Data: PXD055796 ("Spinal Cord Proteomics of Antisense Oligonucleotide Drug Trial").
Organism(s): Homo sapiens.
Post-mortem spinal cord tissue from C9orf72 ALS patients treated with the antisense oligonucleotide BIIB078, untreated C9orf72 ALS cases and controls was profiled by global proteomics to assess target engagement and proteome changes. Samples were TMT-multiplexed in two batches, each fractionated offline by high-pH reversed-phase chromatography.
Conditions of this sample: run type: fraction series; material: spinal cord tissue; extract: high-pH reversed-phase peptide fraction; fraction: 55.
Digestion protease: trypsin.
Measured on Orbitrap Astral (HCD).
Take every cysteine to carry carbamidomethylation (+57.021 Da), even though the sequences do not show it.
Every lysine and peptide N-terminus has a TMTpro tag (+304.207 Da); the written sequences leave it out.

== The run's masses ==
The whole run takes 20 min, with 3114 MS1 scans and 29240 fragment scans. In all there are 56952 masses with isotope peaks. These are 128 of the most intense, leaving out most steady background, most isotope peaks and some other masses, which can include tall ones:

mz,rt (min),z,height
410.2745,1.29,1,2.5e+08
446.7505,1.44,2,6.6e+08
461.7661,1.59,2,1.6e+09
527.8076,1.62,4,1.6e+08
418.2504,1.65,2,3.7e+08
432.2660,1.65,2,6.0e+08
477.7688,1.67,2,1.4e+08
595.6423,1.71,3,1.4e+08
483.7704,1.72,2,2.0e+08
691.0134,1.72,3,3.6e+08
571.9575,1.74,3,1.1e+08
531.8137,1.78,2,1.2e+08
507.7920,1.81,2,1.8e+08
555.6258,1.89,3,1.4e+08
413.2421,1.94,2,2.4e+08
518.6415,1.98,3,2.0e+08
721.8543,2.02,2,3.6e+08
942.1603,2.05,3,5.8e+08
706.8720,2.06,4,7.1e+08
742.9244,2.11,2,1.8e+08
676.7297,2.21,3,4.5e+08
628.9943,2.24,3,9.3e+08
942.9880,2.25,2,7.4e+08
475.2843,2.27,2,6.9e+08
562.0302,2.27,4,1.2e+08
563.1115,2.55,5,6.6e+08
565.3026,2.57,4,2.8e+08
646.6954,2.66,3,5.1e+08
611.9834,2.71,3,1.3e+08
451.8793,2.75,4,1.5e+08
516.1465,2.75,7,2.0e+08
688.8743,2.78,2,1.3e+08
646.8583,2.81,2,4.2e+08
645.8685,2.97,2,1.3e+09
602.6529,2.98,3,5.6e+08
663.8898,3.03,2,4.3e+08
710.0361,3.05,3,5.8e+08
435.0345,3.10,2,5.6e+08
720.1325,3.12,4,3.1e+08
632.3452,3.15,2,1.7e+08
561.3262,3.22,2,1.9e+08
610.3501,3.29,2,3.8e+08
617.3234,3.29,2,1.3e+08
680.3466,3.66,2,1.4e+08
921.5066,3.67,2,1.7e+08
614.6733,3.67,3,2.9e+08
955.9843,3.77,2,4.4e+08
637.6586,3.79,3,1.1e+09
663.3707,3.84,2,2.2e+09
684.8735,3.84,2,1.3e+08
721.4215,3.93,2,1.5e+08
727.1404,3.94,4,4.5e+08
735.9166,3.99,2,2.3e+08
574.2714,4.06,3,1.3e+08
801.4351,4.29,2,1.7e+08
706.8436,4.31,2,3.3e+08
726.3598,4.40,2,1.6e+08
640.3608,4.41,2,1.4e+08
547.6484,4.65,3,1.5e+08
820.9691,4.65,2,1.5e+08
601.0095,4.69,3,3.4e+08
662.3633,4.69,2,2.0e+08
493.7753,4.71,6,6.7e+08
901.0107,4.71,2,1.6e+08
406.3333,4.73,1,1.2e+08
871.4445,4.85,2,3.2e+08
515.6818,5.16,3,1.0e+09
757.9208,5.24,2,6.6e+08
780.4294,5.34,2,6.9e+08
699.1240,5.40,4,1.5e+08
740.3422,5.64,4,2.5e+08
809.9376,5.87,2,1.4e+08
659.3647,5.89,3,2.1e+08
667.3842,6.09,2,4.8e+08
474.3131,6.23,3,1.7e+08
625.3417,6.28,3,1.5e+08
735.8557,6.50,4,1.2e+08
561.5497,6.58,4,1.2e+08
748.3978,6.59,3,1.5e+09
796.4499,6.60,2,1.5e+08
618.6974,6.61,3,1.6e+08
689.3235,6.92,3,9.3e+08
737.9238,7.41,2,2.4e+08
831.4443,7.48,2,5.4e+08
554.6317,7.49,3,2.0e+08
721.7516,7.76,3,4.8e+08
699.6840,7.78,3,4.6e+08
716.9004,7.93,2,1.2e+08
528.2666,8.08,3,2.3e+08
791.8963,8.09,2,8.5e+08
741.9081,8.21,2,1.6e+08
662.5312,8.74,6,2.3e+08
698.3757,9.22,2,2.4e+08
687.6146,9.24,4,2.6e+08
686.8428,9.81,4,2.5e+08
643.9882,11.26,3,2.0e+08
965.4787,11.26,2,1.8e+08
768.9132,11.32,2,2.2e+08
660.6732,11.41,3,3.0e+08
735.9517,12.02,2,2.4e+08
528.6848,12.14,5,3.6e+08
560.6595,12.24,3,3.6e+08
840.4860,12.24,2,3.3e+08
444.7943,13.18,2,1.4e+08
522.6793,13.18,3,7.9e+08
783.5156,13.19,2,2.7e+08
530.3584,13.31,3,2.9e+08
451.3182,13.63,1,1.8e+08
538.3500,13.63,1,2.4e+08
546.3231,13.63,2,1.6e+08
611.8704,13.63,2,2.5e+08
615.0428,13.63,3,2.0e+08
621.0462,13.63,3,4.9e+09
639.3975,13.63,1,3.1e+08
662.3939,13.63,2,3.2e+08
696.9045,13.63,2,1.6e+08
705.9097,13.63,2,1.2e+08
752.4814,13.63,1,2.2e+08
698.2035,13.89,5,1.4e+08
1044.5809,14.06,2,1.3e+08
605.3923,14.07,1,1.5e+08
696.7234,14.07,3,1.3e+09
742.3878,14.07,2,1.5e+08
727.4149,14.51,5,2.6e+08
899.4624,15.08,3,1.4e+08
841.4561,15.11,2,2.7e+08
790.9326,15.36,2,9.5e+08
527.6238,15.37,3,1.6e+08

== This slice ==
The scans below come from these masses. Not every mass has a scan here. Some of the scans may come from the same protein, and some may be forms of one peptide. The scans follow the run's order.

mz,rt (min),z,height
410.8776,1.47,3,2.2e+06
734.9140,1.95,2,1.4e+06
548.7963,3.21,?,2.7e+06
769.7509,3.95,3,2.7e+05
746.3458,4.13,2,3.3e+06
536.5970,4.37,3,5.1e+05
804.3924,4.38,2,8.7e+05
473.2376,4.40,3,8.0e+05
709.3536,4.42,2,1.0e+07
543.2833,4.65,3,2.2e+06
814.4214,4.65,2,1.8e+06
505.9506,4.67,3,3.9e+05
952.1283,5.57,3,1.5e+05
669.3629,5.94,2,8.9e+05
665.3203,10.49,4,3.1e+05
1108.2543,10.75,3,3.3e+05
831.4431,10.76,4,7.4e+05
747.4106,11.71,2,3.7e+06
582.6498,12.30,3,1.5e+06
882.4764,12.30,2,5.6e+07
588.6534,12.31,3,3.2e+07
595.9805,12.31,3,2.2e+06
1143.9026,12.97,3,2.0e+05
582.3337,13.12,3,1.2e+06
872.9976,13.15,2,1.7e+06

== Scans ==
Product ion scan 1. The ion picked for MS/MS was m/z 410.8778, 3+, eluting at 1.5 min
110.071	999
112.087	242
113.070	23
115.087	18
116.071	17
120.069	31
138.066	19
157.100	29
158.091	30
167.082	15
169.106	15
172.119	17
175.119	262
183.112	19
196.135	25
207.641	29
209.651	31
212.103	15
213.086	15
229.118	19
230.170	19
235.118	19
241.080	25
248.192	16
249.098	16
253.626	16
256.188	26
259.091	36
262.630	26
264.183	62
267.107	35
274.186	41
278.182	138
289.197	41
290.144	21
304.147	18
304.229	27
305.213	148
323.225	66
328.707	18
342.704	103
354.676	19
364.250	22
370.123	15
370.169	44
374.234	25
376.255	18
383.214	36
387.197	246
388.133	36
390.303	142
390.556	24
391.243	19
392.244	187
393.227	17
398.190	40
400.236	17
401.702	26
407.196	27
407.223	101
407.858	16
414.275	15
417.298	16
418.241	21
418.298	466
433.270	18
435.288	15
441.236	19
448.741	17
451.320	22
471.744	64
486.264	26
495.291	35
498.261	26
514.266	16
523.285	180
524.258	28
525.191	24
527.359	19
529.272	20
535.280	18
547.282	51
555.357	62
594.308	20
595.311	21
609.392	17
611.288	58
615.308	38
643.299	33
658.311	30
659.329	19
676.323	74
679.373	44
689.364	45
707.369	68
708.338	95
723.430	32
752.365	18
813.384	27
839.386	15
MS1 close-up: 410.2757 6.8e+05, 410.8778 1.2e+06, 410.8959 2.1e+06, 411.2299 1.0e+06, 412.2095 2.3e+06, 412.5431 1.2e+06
Top hit: SMPSHPDR (99%)
Source protein: Tumor necrosis factor ligand superfamily member 13 (TNFSF13, O75888) (or a close relative)
Assignments:
* 110.071 = imm. H
* 112.087 = imm. R-NH3
* 158.091 = y1-NH3
* 175.119 = y1
* 213.086 = internal-PD
* 235.118 = internal-HP
* 253.626 = y4-H2O 2+
* 262.630 = y4 2+
* 290.144 = y2
* 305.213 = tag ion
* 354.676 = y6 2+
* 364.250 = a1
* 370.169 = y3-NH3
* 387.197 = y3
* 392.244 = b1
* 495.291 = a2
* 523.285 = b2
* 524.258 = y4
* 611.288 = y5
* 679.373 = a4
* 689.364 = b4-H2O
* 707.369 = b4
* 708.338 = y6
* 839.386 = y7

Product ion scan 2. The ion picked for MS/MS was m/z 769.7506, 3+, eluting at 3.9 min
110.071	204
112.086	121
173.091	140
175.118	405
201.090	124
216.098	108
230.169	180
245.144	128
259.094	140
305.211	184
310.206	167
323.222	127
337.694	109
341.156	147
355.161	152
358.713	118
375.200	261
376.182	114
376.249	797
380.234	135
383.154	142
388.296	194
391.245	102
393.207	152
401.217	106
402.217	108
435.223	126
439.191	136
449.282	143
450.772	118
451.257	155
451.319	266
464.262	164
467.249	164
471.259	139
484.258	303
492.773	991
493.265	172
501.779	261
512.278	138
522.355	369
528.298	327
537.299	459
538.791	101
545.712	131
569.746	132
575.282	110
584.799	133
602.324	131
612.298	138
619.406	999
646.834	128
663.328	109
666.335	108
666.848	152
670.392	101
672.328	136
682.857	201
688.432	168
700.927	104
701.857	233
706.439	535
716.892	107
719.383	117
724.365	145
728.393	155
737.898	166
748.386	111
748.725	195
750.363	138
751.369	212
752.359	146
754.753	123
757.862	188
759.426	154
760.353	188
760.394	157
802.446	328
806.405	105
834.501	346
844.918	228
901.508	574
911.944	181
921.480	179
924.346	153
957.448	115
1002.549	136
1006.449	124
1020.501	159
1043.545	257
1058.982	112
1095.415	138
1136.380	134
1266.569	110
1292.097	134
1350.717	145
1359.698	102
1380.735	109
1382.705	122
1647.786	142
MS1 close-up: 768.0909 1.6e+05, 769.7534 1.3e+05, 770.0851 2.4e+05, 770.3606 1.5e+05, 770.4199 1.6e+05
Top hit: APR[+0.9840]GDVTAEEAAGASPAK (65%)
Source protein: MARCKS-related protein (MARCKSL1, P49006), if the peptide is right
Assignments:
* 173.091 = internal-TA
* 216.098 = internal-GAS
* 259.094 = internal-EE
* 305.211 = tag ion
* 310.206 = y3 2+
* 376.249 = b1
* 380.234 = y5-H2O 2+
* 393.207 = b5-NH3 2+
* 451.257 = b6 2+
* 451.319 = y1
* 492.773 = b7-H2O 2+
* 493.265 = b7-NH3 2+
* 501.779 = b7 2+
* 522.355 = y2
* 528.298 = b8-H2O 2+
* 537.299 = b8 2+
* 619.406 = y3
* 666.335 = b10 2+
* 670.392 = b4-NH3
* 688.432 = y4-H2O
* 701.857 = b11 2+
* 706.439 = y4
* 802.446 = b5
* 834.501 = y6
* 844.918 = b15 2+
* 901.508 = b6
* 1002.549 = b7

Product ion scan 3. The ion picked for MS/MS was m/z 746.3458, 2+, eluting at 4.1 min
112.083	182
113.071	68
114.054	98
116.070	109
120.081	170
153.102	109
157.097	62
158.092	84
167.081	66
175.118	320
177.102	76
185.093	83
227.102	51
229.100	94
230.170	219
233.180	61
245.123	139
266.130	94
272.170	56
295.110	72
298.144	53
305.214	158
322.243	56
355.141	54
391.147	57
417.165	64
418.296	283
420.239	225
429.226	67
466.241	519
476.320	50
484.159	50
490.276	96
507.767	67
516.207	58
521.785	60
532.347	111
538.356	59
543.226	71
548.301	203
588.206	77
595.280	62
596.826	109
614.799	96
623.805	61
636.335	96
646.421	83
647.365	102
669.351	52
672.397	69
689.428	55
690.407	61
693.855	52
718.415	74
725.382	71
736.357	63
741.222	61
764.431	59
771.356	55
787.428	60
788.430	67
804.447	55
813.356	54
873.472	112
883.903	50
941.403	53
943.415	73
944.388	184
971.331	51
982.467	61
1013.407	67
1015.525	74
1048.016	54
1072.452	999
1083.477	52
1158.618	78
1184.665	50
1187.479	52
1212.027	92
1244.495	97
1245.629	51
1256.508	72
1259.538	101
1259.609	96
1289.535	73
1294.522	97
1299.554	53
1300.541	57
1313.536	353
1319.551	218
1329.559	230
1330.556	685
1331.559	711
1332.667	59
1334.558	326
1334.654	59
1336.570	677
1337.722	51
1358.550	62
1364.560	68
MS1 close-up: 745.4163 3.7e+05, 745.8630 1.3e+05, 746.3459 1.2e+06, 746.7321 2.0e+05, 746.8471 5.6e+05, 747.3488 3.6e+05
Top hit: DQMSMEGFSR (99%)
Source protein: 1-phosphatidylinositol 4,5-bisphosphate phosphodiesterase beta-3 (PLCB3, Q01970)
Assignments:
* 120.081 = imm. F
* 158.092 = y1-NH3
* 175.118 = y1
* 245.123 = y2-NH3
* 298.144 = y5 2+
* 305.214 = tag ion
* 420.239 = b1
* 466.241 = y4
* 548.301 = b2
* 595.280 = y5
* 813.356 = y7
* 944.388 = y8
* 1072.452 = y9
* 1083.477 = b7
* 1299.554 = b9-H2O
* 1300.541 = b9-NH3

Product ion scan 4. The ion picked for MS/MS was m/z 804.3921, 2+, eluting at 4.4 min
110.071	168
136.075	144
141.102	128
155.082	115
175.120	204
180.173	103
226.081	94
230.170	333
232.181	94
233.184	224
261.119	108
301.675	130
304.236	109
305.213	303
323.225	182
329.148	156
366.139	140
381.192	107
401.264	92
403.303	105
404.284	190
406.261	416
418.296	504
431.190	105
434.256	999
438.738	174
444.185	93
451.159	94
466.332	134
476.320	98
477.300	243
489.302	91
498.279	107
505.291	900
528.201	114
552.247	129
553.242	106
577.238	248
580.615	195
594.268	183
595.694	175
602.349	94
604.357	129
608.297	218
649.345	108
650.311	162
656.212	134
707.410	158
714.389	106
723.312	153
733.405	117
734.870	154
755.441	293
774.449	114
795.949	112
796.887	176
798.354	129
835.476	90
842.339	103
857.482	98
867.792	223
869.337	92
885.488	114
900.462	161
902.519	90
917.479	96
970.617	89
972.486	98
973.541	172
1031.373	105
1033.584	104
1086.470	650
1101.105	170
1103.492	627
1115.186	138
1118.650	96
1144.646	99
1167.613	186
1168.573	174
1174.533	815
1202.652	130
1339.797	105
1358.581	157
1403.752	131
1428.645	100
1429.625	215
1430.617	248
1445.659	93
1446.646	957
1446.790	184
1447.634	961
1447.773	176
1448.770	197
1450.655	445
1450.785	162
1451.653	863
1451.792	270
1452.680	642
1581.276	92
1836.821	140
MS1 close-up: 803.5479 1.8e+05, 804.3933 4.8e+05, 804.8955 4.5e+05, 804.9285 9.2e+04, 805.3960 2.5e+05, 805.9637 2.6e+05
Top hit: EAPPWENSSMR (99%)
Source protein: Cyclin-G-associated kinase (GAK, O14976)
Assignments:
* 175.120 = y1
* 305.213 = tag ion
* 381.192 = internal-PPW
* 406.261 = a1
* 434.256 = b1
* 477.300 = a2
* 505.291 = b2
* 552.247 = y9 2+
* 577.238 = y5-NH3
* 594.268 = y5
* 602.349 = b3
* 723.312 = y6
* 857.482 = a5
* 885.488 = b5
* 1086.470 = y9-NH3
* 1103.492 = y9
* 1174.533 = y10

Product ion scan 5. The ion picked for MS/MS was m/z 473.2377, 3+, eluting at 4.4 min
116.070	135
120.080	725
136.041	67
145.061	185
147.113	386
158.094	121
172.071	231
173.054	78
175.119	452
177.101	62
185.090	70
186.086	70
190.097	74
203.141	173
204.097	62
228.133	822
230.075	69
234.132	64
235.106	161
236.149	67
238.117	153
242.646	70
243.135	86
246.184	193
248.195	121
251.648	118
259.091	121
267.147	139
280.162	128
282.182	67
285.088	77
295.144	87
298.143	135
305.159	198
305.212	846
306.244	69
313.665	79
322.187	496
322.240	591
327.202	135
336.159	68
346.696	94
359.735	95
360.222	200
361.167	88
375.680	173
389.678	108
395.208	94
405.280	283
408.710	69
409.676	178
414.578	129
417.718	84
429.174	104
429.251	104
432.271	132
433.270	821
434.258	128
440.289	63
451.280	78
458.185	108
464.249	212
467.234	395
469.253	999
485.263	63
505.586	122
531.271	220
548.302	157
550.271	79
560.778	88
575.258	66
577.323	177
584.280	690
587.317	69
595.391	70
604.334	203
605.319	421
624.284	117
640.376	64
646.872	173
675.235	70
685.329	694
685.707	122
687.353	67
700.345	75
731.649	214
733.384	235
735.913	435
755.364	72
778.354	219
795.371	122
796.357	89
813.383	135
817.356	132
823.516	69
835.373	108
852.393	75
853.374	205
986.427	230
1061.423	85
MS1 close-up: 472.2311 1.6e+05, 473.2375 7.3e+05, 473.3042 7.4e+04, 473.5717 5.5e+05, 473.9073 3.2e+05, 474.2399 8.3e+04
Top hit: QN[+0.9840]GQTDFFR (85%); or Q[+0.9840]NGQTDFFR (10%)
Source protein: Tenascin-R (TNR, Q92752)
Assignments for the leading candidate:
* 120.080 = imm. F
* 145.061 = internal-N[+0.9840]G-CO
* 158.094 = y1-NH3
* 173.054 = internal-N[+0.9840]G
* 175.119 = y1
* 186.086 = internal-GQ
* 267.147 = internal-FF-CO
* 295.144 = internal-FF
* 305.159 = y2-NH3
* 305.212 = tag ion
* 322.187 = y2
* 405.280 = a1
* 433.270 = b1
* 467.234 = parent-H2O 3+
* 469.253 = y3
* 531.271 = b2-NH3
* 548.302 = b2
* 577.323 = a3
* 584.280 = y4
* 587.317 = b3-H2O
* 605.319 = b3
* 685.329 = y5
* 733.384 = b4
* 795.371 = y6-H2O
* 796.357 = y6-NH3
* 813.383 = y6
* 852.393 = y7-H2O
* 853.374 = y7-NH3

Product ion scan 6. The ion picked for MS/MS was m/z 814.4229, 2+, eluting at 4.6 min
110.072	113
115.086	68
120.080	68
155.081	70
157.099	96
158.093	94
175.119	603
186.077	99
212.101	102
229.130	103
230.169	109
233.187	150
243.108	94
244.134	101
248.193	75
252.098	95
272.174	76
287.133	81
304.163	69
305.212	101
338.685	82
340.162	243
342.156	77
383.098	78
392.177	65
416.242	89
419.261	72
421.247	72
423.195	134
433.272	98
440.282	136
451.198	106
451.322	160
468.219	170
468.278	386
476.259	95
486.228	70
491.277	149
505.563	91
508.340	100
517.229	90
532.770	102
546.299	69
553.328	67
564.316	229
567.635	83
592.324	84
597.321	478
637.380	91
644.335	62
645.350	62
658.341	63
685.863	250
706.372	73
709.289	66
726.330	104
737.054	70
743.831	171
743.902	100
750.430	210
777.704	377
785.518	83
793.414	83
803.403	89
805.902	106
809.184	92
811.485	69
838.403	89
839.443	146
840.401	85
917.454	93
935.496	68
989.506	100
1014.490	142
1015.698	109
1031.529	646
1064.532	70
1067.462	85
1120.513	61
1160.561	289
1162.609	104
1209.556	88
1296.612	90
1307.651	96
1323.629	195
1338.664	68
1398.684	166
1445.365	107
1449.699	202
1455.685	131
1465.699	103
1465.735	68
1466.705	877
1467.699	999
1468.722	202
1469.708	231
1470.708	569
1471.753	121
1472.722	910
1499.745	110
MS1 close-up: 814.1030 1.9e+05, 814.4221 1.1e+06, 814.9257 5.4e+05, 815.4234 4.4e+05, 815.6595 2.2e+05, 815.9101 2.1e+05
Top hit: YEPNQQFLER (98%)
Source protein: 1-phosphatidylinositol 4,5-bisphosphate phosphodiesterase beta-3 (PLCB3, Q01970)
Assignments:
* 120.080 = imm. F
* 158.093 = y1-NH3
* 175.119 = y1
* 287.133 = y2-NH3
* 304.163 = y2
* 305.212 = tag ion
* 340.162 = internal-PNQ
* 440.282 = a1
* 468.219 = internal-PNQQ
* 468.278 = b1
* 546.299 = y4-H2O
* 564.316 = y4
* 597.321 = b2
* 803.403 = y6-NH3
* 805.902 = parent-NH3 2+
* 917.454 = y7-NH3
* 1014.490 = y8-NH3
* 1031.529 = y8
* 1064.532 = b6
* 1160.561 = y9
* 1307.651 = b8-NH3

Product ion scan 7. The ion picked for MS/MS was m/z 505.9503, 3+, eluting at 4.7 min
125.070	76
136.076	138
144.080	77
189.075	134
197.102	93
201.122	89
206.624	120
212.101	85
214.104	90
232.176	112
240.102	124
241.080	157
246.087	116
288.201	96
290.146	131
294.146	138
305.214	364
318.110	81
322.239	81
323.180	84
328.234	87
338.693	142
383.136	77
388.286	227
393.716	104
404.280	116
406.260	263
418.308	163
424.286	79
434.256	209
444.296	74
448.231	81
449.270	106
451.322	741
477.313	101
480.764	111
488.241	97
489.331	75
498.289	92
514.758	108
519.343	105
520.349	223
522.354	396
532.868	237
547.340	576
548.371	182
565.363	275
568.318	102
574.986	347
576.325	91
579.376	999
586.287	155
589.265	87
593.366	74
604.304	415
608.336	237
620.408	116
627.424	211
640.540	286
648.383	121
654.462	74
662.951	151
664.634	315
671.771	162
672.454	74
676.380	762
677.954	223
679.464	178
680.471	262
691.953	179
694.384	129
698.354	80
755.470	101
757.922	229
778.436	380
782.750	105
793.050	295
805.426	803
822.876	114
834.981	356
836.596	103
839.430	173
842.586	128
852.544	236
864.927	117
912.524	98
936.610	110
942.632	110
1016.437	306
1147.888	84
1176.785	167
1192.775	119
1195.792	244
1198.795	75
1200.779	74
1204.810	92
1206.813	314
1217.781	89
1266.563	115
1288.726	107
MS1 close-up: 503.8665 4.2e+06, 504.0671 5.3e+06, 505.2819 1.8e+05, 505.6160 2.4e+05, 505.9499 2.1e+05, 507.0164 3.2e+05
Top hit: ELEEMGAK with an M+1 precursor (99%)
Source protein: Cytosolic carboxypeptidase 1 (AGTPBP1, Q9UPW5)
Assignments:
* 305.214 = tag ion
* 318.110 = internal-EMG
* 406.260 = a1
* 434.256 = b1
* 451.322 = y1
* 519.343 = a2
* 520.349 = a2 13C
* 522.354 = y2
* 547.340 = b2
* 579.376 = y3
* 648.383 = a3
* 676.380 = b3
* 757.922 = parent 2+
* 805.426 = b4

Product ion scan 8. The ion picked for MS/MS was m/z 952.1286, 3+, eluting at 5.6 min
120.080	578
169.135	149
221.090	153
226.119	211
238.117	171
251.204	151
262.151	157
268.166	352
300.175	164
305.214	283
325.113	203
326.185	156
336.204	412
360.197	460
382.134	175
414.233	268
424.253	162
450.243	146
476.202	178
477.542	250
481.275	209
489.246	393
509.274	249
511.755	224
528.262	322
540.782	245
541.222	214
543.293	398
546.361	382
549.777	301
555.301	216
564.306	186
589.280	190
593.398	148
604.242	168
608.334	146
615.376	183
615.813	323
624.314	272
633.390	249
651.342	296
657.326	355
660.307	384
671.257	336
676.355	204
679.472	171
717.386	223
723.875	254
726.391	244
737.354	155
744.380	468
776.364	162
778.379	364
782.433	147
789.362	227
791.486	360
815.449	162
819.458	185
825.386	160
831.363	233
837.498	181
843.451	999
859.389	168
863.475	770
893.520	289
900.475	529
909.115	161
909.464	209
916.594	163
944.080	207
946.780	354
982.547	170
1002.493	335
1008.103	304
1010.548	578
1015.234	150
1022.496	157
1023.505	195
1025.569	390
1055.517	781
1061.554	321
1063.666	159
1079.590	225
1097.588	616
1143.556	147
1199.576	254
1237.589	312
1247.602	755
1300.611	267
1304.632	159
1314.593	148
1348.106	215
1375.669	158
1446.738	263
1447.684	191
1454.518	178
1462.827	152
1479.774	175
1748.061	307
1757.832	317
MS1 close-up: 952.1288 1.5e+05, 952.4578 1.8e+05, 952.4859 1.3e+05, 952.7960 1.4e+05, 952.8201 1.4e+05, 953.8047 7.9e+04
Top hit: LQSTEFSPSGSETGSPGLQNGEGQR (90%)
Source protein: Dematin (DMTN, Q08495)
Assignments:
* 120.080 = imm. F
* 268.166 = internal-PGL
* 305.214 = tag ion
* 360.197 = y3
* 489.246 = y4
* 528.262 = y10 2+
* 546.361 = b2
* 615.376 = b3-H2O
* 633.390 = b3
* 660.307 = y6
* 863.475 = b5
* 982.547 = a6
* 1010.548 = b6
* 1055.517 = y10
* 1079.590 = b7-H2O
* 1097.588 = b7
* 1199.576 = y12
* 1300.611 = y13
* 1757.832 = y18

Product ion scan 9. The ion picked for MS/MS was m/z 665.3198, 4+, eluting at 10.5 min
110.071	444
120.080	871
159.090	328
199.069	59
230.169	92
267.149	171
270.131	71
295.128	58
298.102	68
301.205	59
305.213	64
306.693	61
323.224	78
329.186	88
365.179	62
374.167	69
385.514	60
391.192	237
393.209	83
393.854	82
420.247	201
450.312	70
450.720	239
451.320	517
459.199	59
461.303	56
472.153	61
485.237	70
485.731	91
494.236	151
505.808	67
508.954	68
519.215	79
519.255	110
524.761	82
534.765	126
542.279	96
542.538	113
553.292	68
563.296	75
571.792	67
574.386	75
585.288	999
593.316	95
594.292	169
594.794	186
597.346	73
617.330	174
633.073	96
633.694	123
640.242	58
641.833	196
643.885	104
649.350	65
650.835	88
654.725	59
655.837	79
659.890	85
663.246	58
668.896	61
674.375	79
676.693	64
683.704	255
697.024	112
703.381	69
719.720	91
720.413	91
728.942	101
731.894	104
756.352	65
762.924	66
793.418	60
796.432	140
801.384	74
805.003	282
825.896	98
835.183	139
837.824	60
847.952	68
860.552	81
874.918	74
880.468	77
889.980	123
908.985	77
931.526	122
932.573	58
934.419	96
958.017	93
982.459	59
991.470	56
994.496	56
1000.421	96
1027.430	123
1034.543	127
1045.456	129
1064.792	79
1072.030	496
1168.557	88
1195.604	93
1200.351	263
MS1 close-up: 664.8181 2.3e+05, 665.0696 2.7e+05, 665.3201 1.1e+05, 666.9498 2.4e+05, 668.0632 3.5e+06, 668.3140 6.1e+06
Top hit: DVHEDSVTIFFENNWQSER with an M+2 precursor (60%)
Source protein: RNA-binding protein FXR2 (FXR2, P51116), if the peptide is right
Assignments:
* 110.071 = imm. H
* 120.080 = imm. F
* 159.090 = imm. W
* 305.213 = tag ion
* 374.167 = y3-NH3
* 391.192 = y3
* 393.209 = b4 2+
* 420.247 = b1
* 450.720 = b5 2+
* 485.237 = b6-H2O 2+
* 494.236 = b6 2+
* 519.255 = y4
* 534.765 = b7-H2O 2+
* 585.288 = b8-H2O 2+
* 594.292 = b8 2+
* 594.794 = b8 2+ 13C
* 641.833 = b9-H2O 2+
* 650.835 = b9 2+
* 1168.557 = b17-NH3 2+

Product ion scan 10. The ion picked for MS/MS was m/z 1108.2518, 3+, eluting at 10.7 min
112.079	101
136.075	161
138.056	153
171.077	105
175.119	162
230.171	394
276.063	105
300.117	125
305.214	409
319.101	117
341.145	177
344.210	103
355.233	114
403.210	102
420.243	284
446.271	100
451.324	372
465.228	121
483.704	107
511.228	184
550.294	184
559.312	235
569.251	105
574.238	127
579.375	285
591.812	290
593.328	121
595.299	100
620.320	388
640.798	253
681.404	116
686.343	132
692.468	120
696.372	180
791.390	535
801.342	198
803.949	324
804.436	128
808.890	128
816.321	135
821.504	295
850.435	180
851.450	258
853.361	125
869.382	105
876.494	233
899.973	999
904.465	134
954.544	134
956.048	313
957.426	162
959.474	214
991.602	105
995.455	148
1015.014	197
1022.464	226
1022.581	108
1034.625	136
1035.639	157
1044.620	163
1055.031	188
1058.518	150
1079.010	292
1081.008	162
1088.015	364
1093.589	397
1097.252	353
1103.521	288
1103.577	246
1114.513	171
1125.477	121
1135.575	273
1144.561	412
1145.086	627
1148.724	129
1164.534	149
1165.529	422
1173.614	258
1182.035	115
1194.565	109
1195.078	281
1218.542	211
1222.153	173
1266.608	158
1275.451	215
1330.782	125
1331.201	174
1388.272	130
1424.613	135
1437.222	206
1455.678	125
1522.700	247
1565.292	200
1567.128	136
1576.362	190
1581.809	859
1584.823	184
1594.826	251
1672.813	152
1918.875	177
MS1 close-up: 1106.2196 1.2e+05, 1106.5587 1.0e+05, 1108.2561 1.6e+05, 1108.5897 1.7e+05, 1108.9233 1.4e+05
Top hit: DEAPYKEEEVCDTLTIELQK (99%)
Source protein: Multiple PDZ domain protein (MPDZ, O75970)
Assignments:
* 136.075 = imm. Y
* 305.214 = tag ion
* 420.243 = b1
* 451.324 = y1
* 579.375 = y2
* 620.320 = b3
* 692.468 = y3
* 803.949 = y11-NH3 2+
* 821.504 = y4
* 850.435 = b9 2+
* 899.973 = b10 2+
* 1035.639 = y6
* 1079.010 = b13-H2O 2+
* 1088.015 = b13 2+
* 1135.575 = b14-H2O 2+
* 1144.561 = b14 2+
* 1148.724 = y7
* 1195.078 = b15 2+
* 1222.153 = y15 2+

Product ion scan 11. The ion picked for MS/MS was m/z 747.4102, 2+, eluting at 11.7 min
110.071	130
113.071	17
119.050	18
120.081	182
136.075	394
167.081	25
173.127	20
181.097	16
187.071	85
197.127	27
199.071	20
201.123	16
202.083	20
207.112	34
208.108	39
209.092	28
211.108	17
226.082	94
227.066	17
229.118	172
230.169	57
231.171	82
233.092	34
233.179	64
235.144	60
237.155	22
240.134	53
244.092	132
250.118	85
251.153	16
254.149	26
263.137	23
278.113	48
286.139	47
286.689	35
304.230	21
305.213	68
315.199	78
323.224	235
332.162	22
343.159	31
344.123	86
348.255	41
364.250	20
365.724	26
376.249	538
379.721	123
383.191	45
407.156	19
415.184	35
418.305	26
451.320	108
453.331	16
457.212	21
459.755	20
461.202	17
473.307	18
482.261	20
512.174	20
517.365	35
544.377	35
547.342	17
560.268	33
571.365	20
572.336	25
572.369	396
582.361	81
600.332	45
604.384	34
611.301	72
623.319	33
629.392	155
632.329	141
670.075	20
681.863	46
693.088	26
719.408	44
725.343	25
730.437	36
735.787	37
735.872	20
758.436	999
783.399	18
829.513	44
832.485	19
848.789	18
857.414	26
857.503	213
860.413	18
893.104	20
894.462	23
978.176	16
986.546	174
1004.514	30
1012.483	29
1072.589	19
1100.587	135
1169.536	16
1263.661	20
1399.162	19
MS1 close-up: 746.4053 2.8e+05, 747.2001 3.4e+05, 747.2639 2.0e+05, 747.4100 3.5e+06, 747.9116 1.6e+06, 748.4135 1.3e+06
Top hit: APVGEVENYVI (99%)
Source protein: Tenascin-R (TNR, Q92752)
Assignments:
* 136.075 = imm. Y
* 187.071 = internal-GE
* 197.127 = internal-PV
* 201.123 = internal-EV-CO
* 211.108 = internal-EV-H2O
* 226.082 = internal-EN-H2O
* 229.118 = internal-EV
* 231.171 = y2
* 235.144 = internal-YV-CO
* 244.092 = internal-EN
* 250.118 = internal-NY-CO
* 254.149 = internal-PVG
* 263.137 = internal-YV
* 278.113 = internal-NY
* 286.139 = internal-VGE
* 305.213 = tag ion
* 343.159 = internal-VEN
* 348.255 = a1
* 376.249 = b1
* 383.191 = internal-PVGE
* 407.156 = internal-ENY
* 415.184 = internal-GEVE
* 473.307 = b2
* 482.261 = internal-PVGEV
* 544.377 = a3
* 572.369 = b3
* 611.301 = internal-PVGEVE
* 629.392 = b4
* 730.437 = a5
* 758.436 = b5
* 829.513 = a6
* 857.503 = b6
* 986.546 = b7
* 1072.589 = a8
* 1100.587 = b8
* 1263.661 = b9

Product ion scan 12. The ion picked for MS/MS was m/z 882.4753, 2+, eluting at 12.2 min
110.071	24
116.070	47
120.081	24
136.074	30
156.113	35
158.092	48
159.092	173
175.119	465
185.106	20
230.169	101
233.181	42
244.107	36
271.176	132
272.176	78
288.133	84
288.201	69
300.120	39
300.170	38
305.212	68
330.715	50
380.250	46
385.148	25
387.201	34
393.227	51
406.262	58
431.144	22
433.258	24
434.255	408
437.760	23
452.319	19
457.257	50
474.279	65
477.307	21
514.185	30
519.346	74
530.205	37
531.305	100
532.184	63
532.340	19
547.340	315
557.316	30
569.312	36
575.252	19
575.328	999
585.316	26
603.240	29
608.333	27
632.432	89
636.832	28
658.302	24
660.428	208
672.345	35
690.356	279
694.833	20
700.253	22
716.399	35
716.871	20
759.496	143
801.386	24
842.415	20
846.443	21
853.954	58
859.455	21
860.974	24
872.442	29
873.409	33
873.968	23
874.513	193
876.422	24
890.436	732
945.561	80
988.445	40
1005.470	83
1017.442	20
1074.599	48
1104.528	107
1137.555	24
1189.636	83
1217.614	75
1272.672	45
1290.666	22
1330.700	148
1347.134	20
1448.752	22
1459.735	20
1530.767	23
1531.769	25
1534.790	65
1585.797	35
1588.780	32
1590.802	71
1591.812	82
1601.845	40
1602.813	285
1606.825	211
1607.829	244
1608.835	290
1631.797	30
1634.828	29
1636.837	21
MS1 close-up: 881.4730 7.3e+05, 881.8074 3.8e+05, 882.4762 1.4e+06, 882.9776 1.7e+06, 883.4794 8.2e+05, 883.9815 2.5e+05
Top hit: ELIVDAEDTWIR (99%)
Source protein: Tenascin-R (TNR, Q92752)
Assignments:
* 158.092 = y1-NH3
* 159.092 = imm. W
* 175.119 = y1
* 271.176 = y2-NH3
* 272.176 = internal-WI-CO
* 288.133 = internal-TW
* 288.201 = y2
* 300.170 = internal-WI
* 305.212 = tag ion
* 406.262 = a1
* 434.255 = b1
* 457.257 = y3-NH3
* 474.279 = y3
* 519.346 = a2
* 547.340 = b2
* 557.316 = y4-H2O
* 575.328 = y4
* 632.432 = a3
* 660.428 = b3
* 672.345 = y5-H2O
* 690.356 = y5
* 759.496 = b4
* 801.386 = y6-H2O
* 873.409 = y7-NH3
* 873.968 = parent-NH3 2+
* 874.513 = b5
* 890.436 = y7
* 945.561 = b6
* 988.445 = y8-NH3
* 1005.470 = y8
* 1074.599 = b7
* 1104.528 = y9
* 1189.636 = b8
* 1217.614 = y10
* 1272.672 = b9-H2O
* 1290.666 = b9
* 1330.700 = y11

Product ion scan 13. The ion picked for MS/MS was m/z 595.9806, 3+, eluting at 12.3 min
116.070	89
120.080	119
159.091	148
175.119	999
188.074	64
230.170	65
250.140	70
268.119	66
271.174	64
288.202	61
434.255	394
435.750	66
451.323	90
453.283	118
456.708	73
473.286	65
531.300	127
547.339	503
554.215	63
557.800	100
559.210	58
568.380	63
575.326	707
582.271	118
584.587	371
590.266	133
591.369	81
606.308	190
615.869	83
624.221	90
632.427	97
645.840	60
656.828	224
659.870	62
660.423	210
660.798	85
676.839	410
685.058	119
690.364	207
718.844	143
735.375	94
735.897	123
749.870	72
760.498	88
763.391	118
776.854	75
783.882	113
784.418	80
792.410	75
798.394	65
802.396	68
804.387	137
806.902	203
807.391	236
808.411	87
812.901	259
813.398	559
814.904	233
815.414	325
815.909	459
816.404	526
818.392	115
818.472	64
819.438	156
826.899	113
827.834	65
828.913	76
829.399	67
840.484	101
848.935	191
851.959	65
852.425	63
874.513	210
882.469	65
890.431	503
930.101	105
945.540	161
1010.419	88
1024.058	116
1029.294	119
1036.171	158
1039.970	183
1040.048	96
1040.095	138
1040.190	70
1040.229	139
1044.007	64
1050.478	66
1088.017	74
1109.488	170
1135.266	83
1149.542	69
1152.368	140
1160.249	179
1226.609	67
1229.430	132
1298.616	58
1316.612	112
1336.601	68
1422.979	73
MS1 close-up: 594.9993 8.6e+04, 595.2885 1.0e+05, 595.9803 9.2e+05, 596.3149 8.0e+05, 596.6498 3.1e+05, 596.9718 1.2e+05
Compared with scan 12, this peptide measures about 21.98 Da heavier. The peaks in common include scan 12's b2, b3, b5, b6, y1, y2, y4 and y5.
Top hit: ELIVDAEDTWIR plus a sodium ion in place of a proton (+21.982 Da), site not determined (90%)
Source protein: Tenascin-R (TNR, Q92752)
Assignments:
* 159.091 = imm. W
* 175.119 = y1
* 271.174 = y2-NH3
* 288.202 = y2
* 434.255 = b1
* 456.708 = y7 2+
* 547.339 = b2
* 575.326 = y4
* 632.427 = a3
* 660.423 = b3
* 676.839 = y11 2+
* 690.364 = y5
* 874.513 = b5
* 945.540 = b6
* 1010.419 = y8-NH3
* 1109.488 = y9-NH3

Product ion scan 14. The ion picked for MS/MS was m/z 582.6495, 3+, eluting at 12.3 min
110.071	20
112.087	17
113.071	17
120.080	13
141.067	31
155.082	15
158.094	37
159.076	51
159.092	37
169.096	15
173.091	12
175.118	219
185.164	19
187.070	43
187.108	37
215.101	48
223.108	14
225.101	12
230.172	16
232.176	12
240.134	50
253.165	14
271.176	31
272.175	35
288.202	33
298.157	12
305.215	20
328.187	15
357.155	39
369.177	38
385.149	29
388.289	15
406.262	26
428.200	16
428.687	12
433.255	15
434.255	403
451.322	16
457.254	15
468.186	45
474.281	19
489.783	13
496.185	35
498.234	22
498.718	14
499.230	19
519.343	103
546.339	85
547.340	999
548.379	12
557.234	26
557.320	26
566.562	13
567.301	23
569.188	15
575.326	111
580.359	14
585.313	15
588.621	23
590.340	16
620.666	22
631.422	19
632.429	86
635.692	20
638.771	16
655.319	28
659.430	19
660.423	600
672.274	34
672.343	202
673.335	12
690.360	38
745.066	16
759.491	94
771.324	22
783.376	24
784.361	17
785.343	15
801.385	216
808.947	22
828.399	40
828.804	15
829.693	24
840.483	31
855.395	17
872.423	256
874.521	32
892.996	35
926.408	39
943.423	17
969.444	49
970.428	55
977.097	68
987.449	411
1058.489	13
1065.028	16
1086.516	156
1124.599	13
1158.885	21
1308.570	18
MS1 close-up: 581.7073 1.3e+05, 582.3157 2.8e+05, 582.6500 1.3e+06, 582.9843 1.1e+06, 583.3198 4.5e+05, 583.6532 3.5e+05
Relative to scan 12, the neutral mass is about 18.01 Da lighter. Shared peaks include scan 12's b2, b3, b4, b5, y1, y2, y3 and y4. Moved by the same mass: scan 12's y5 to 672.343, y7 to 872.423, y8 to 987.449, y9 to 1086.516.
Top hit: ELIVDAED[-18.0106]TWIR (80%); or ELIVDAE[-18.0106]DTWIR (5%)
Source protein: Tenascin-R (TNR, Q92752)
Assignments for the leading candidate:
* 112.087 = imm. R-NH3
* 158.094 = y1-NH3
* 159.076 = internal-DA-CO
* 159.092 = imm. W
* 175.118 = y1
* 187.070 = internal-DA
* 187.108 = internal-VD-CO
* 215.101 = internal-VD
* 271.176 = y2-NH3
* 288.202 = y2
* 305.215 = tag ion
* 328.187 = internal-IVD
* 385.149 = internal-D[-18.0106]TW
* 406.262 = a1
* 428.200 = y7-NH3 2+
* 434.255 = b1
* 457.254 = y3-NH3
* 474.281 = y3
* 498.234 = internal-D[-18.0106]TWI
* 519.343 = a2
* 547.340 = b2
* 557.320 = y4-H2O
* 575.326 = y4
* 632.429 = a3
* 655.319 = y5-NH3
* 660.423 = b3
* 672.343 = y5
* 759.491 = b4
* 783.376 = y6-H2O
* 784.361 = y6-NH3
* 801.385 = y6
* 855.395 = y7-NH3
* 872.423 = y7
* 874.521 = b5
* 969.444 = y8-H2O
* 970.428 = y8-NH3
* 987.449 = y8
* 1086.516 = y9

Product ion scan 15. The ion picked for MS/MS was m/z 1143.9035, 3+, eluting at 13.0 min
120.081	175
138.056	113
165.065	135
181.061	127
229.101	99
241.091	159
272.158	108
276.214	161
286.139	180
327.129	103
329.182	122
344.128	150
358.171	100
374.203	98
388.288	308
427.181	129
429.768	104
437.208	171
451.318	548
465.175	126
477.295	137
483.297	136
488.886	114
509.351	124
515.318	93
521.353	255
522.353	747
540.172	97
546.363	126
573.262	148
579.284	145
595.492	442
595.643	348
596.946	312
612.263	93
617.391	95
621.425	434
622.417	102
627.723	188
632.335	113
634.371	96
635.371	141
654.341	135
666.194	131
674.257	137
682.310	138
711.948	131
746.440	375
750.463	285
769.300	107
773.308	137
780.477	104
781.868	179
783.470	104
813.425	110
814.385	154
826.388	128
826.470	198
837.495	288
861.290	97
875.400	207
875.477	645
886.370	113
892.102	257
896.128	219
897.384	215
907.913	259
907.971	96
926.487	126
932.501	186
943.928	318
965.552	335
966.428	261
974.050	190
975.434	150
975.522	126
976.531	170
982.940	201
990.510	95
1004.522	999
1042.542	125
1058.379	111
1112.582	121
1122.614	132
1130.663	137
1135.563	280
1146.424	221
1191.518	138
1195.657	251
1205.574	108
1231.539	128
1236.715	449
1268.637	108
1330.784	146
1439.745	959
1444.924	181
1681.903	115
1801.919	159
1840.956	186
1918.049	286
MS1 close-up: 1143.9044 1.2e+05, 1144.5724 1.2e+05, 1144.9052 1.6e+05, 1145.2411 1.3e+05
Top hit: QLAEEEPMDTDQGNSMLSAIQSEVAK (99%)
Source protein: Ubiquitin carboxyl-terminal hydrolase isozyme L5 (UCHL5, Q9Y5K5)
Assignments:
* 272.158 = internal-LSA
* 329.182 = internal-IQS
* 344.128 = internal-PMD
* 451.318 = y1
* 522.353 = y2
* 546.363 = b2
* 617.391 = b3
* 621.425 = y3
* 746.440 = b4
* 750.463 = y4
* 837.495 = y5
* 875.477 = b5
* 965.552 = y6
* 1004.522 = b6
* 1236.715 = y9
* 1681.903 = y13

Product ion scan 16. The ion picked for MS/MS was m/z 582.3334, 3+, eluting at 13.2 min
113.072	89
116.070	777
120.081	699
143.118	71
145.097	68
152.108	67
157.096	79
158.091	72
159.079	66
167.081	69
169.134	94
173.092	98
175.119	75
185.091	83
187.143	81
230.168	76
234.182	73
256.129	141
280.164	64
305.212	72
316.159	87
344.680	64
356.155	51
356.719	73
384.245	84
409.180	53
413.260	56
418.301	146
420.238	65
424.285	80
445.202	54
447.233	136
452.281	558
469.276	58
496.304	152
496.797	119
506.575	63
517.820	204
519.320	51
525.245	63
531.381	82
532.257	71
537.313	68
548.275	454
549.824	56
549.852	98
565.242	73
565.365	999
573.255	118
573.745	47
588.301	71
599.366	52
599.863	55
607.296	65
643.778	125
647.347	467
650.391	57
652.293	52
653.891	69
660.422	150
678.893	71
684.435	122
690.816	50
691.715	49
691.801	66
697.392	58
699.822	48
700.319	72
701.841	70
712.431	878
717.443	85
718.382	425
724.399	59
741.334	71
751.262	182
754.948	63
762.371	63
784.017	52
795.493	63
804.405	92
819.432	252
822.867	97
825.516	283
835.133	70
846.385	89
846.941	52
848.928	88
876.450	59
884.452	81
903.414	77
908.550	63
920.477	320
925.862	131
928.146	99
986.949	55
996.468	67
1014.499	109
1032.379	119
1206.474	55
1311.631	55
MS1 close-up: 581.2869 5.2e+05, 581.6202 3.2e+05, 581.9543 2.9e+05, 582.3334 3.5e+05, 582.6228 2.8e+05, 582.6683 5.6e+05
Top hit: FIFLTTAVTNSAR (99%)
Source protein: Vacuolar protein sorting-associated protein 33B (VPS33B, Q9H267)
Assignments:
* 120.081 = imm. F
* 145.097 = internal-TA-CO
* 158.091 = y1-NH3
* 173.092 = internal-TA
* 175.119 = y1
* 305.212 = tag ion
* 316.159 = y3-NH3
* 424.285 = a1
* 447.233 = y4
* 452.281 = b1
* 548.275 = y5
* 565.365 = b2
* 647.347 = y6
* 684.435 = a3
* 712.431 = b3
* 718.382 = y7
* 819.432 = y8
* 825.516 = b4
* 908.550 = b5-H2O
* 920.477 = y9

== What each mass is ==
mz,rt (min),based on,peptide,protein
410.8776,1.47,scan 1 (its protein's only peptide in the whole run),SMPSHPDR,TNFSF13 (or a close relative) (rests on one peptide)
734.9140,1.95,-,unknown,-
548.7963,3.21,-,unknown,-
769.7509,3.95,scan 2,APR[+0.9840]GDVTAEEAAGASPAK (uncertain),"MARCKSL1, if the peptide is right"
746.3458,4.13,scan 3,DQMSMEGFSR,PLCB3
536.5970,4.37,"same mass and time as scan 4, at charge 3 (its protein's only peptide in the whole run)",EAPPWENSSMR,GAK (rests on one peptide)
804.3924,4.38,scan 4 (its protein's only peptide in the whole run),EAPPWENSSMR,GAK (rests on one peptide)
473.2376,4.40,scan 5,QN[+0.9840]GQTDFFR (site uncertain),TNR
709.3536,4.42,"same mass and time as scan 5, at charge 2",QN[+0.9840]GQTDFFR (site uncertain),TNR
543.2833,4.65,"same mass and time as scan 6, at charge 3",YEPNQQFLER,PLCB3
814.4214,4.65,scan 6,YEPNQQFLER,PLCB3
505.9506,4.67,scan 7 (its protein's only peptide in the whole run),ELEEMGAK with an M+1 precursor,AGTPBP1 (rests on one peptide)
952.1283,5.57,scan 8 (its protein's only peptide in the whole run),LQSTEFSPSGSETGSPGLQNGEGQR,DMTN (rests on one peptide)
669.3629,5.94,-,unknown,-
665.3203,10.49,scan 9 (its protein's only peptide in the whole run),DVHEDSVTIFFENNWQSER with an M+2 precursor (uncertain),"FXR2, if the peptide is right (rests on one peptide)"
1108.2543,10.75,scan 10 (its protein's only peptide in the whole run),DEAPYKEEEVCDTLTIELQK,MPDZ (rests on one peptide)
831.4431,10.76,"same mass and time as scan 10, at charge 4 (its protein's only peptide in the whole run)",DEAPYKEEEVCDTLTIELQK,MPDZ (rests on one peptide)
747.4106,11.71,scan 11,APVGEVENYVI,TNR
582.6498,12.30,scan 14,ELIVDAED[-18.0106]TWIR (site uncertain),TNR
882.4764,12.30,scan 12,ELIVDAEDTWIR,TNR
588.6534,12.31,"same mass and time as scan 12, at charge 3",ELIVDAEDTWIR,TNR
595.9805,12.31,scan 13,ELIVDAEDTWIR with a sodium ion in place of a proton (+21.982 Da) (unlocalised),TNR
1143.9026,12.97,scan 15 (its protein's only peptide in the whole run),QLAEEEPMDTDQGNSMLSAIQSEVAK,UCHL5 (rests on one peptide)
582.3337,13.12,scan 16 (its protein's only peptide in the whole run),FIFLTTAVTNSAR,VPS33B (rests on one peptide)
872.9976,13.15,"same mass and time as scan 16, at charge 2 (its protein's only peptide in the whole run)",FIFLTTAVTNSAR,VPS33B (rests on one peptide)

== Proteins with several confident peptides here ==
- Scans 3 and 6: 2 peptides of 1-phosphatidylinositol 4,5-bisphosphate phosphodiesterase beta-3 (PLCB3, Q01970). These scans cover residues 279-298 of its 1234 residues.
- Scans 5, 11, 12, 13 and 14: 3 peptides of Tenascin-R (TNR, Q92752). These scans cover residues 975-985, 1084-1095 and 1184-1192 of its 1358 residues.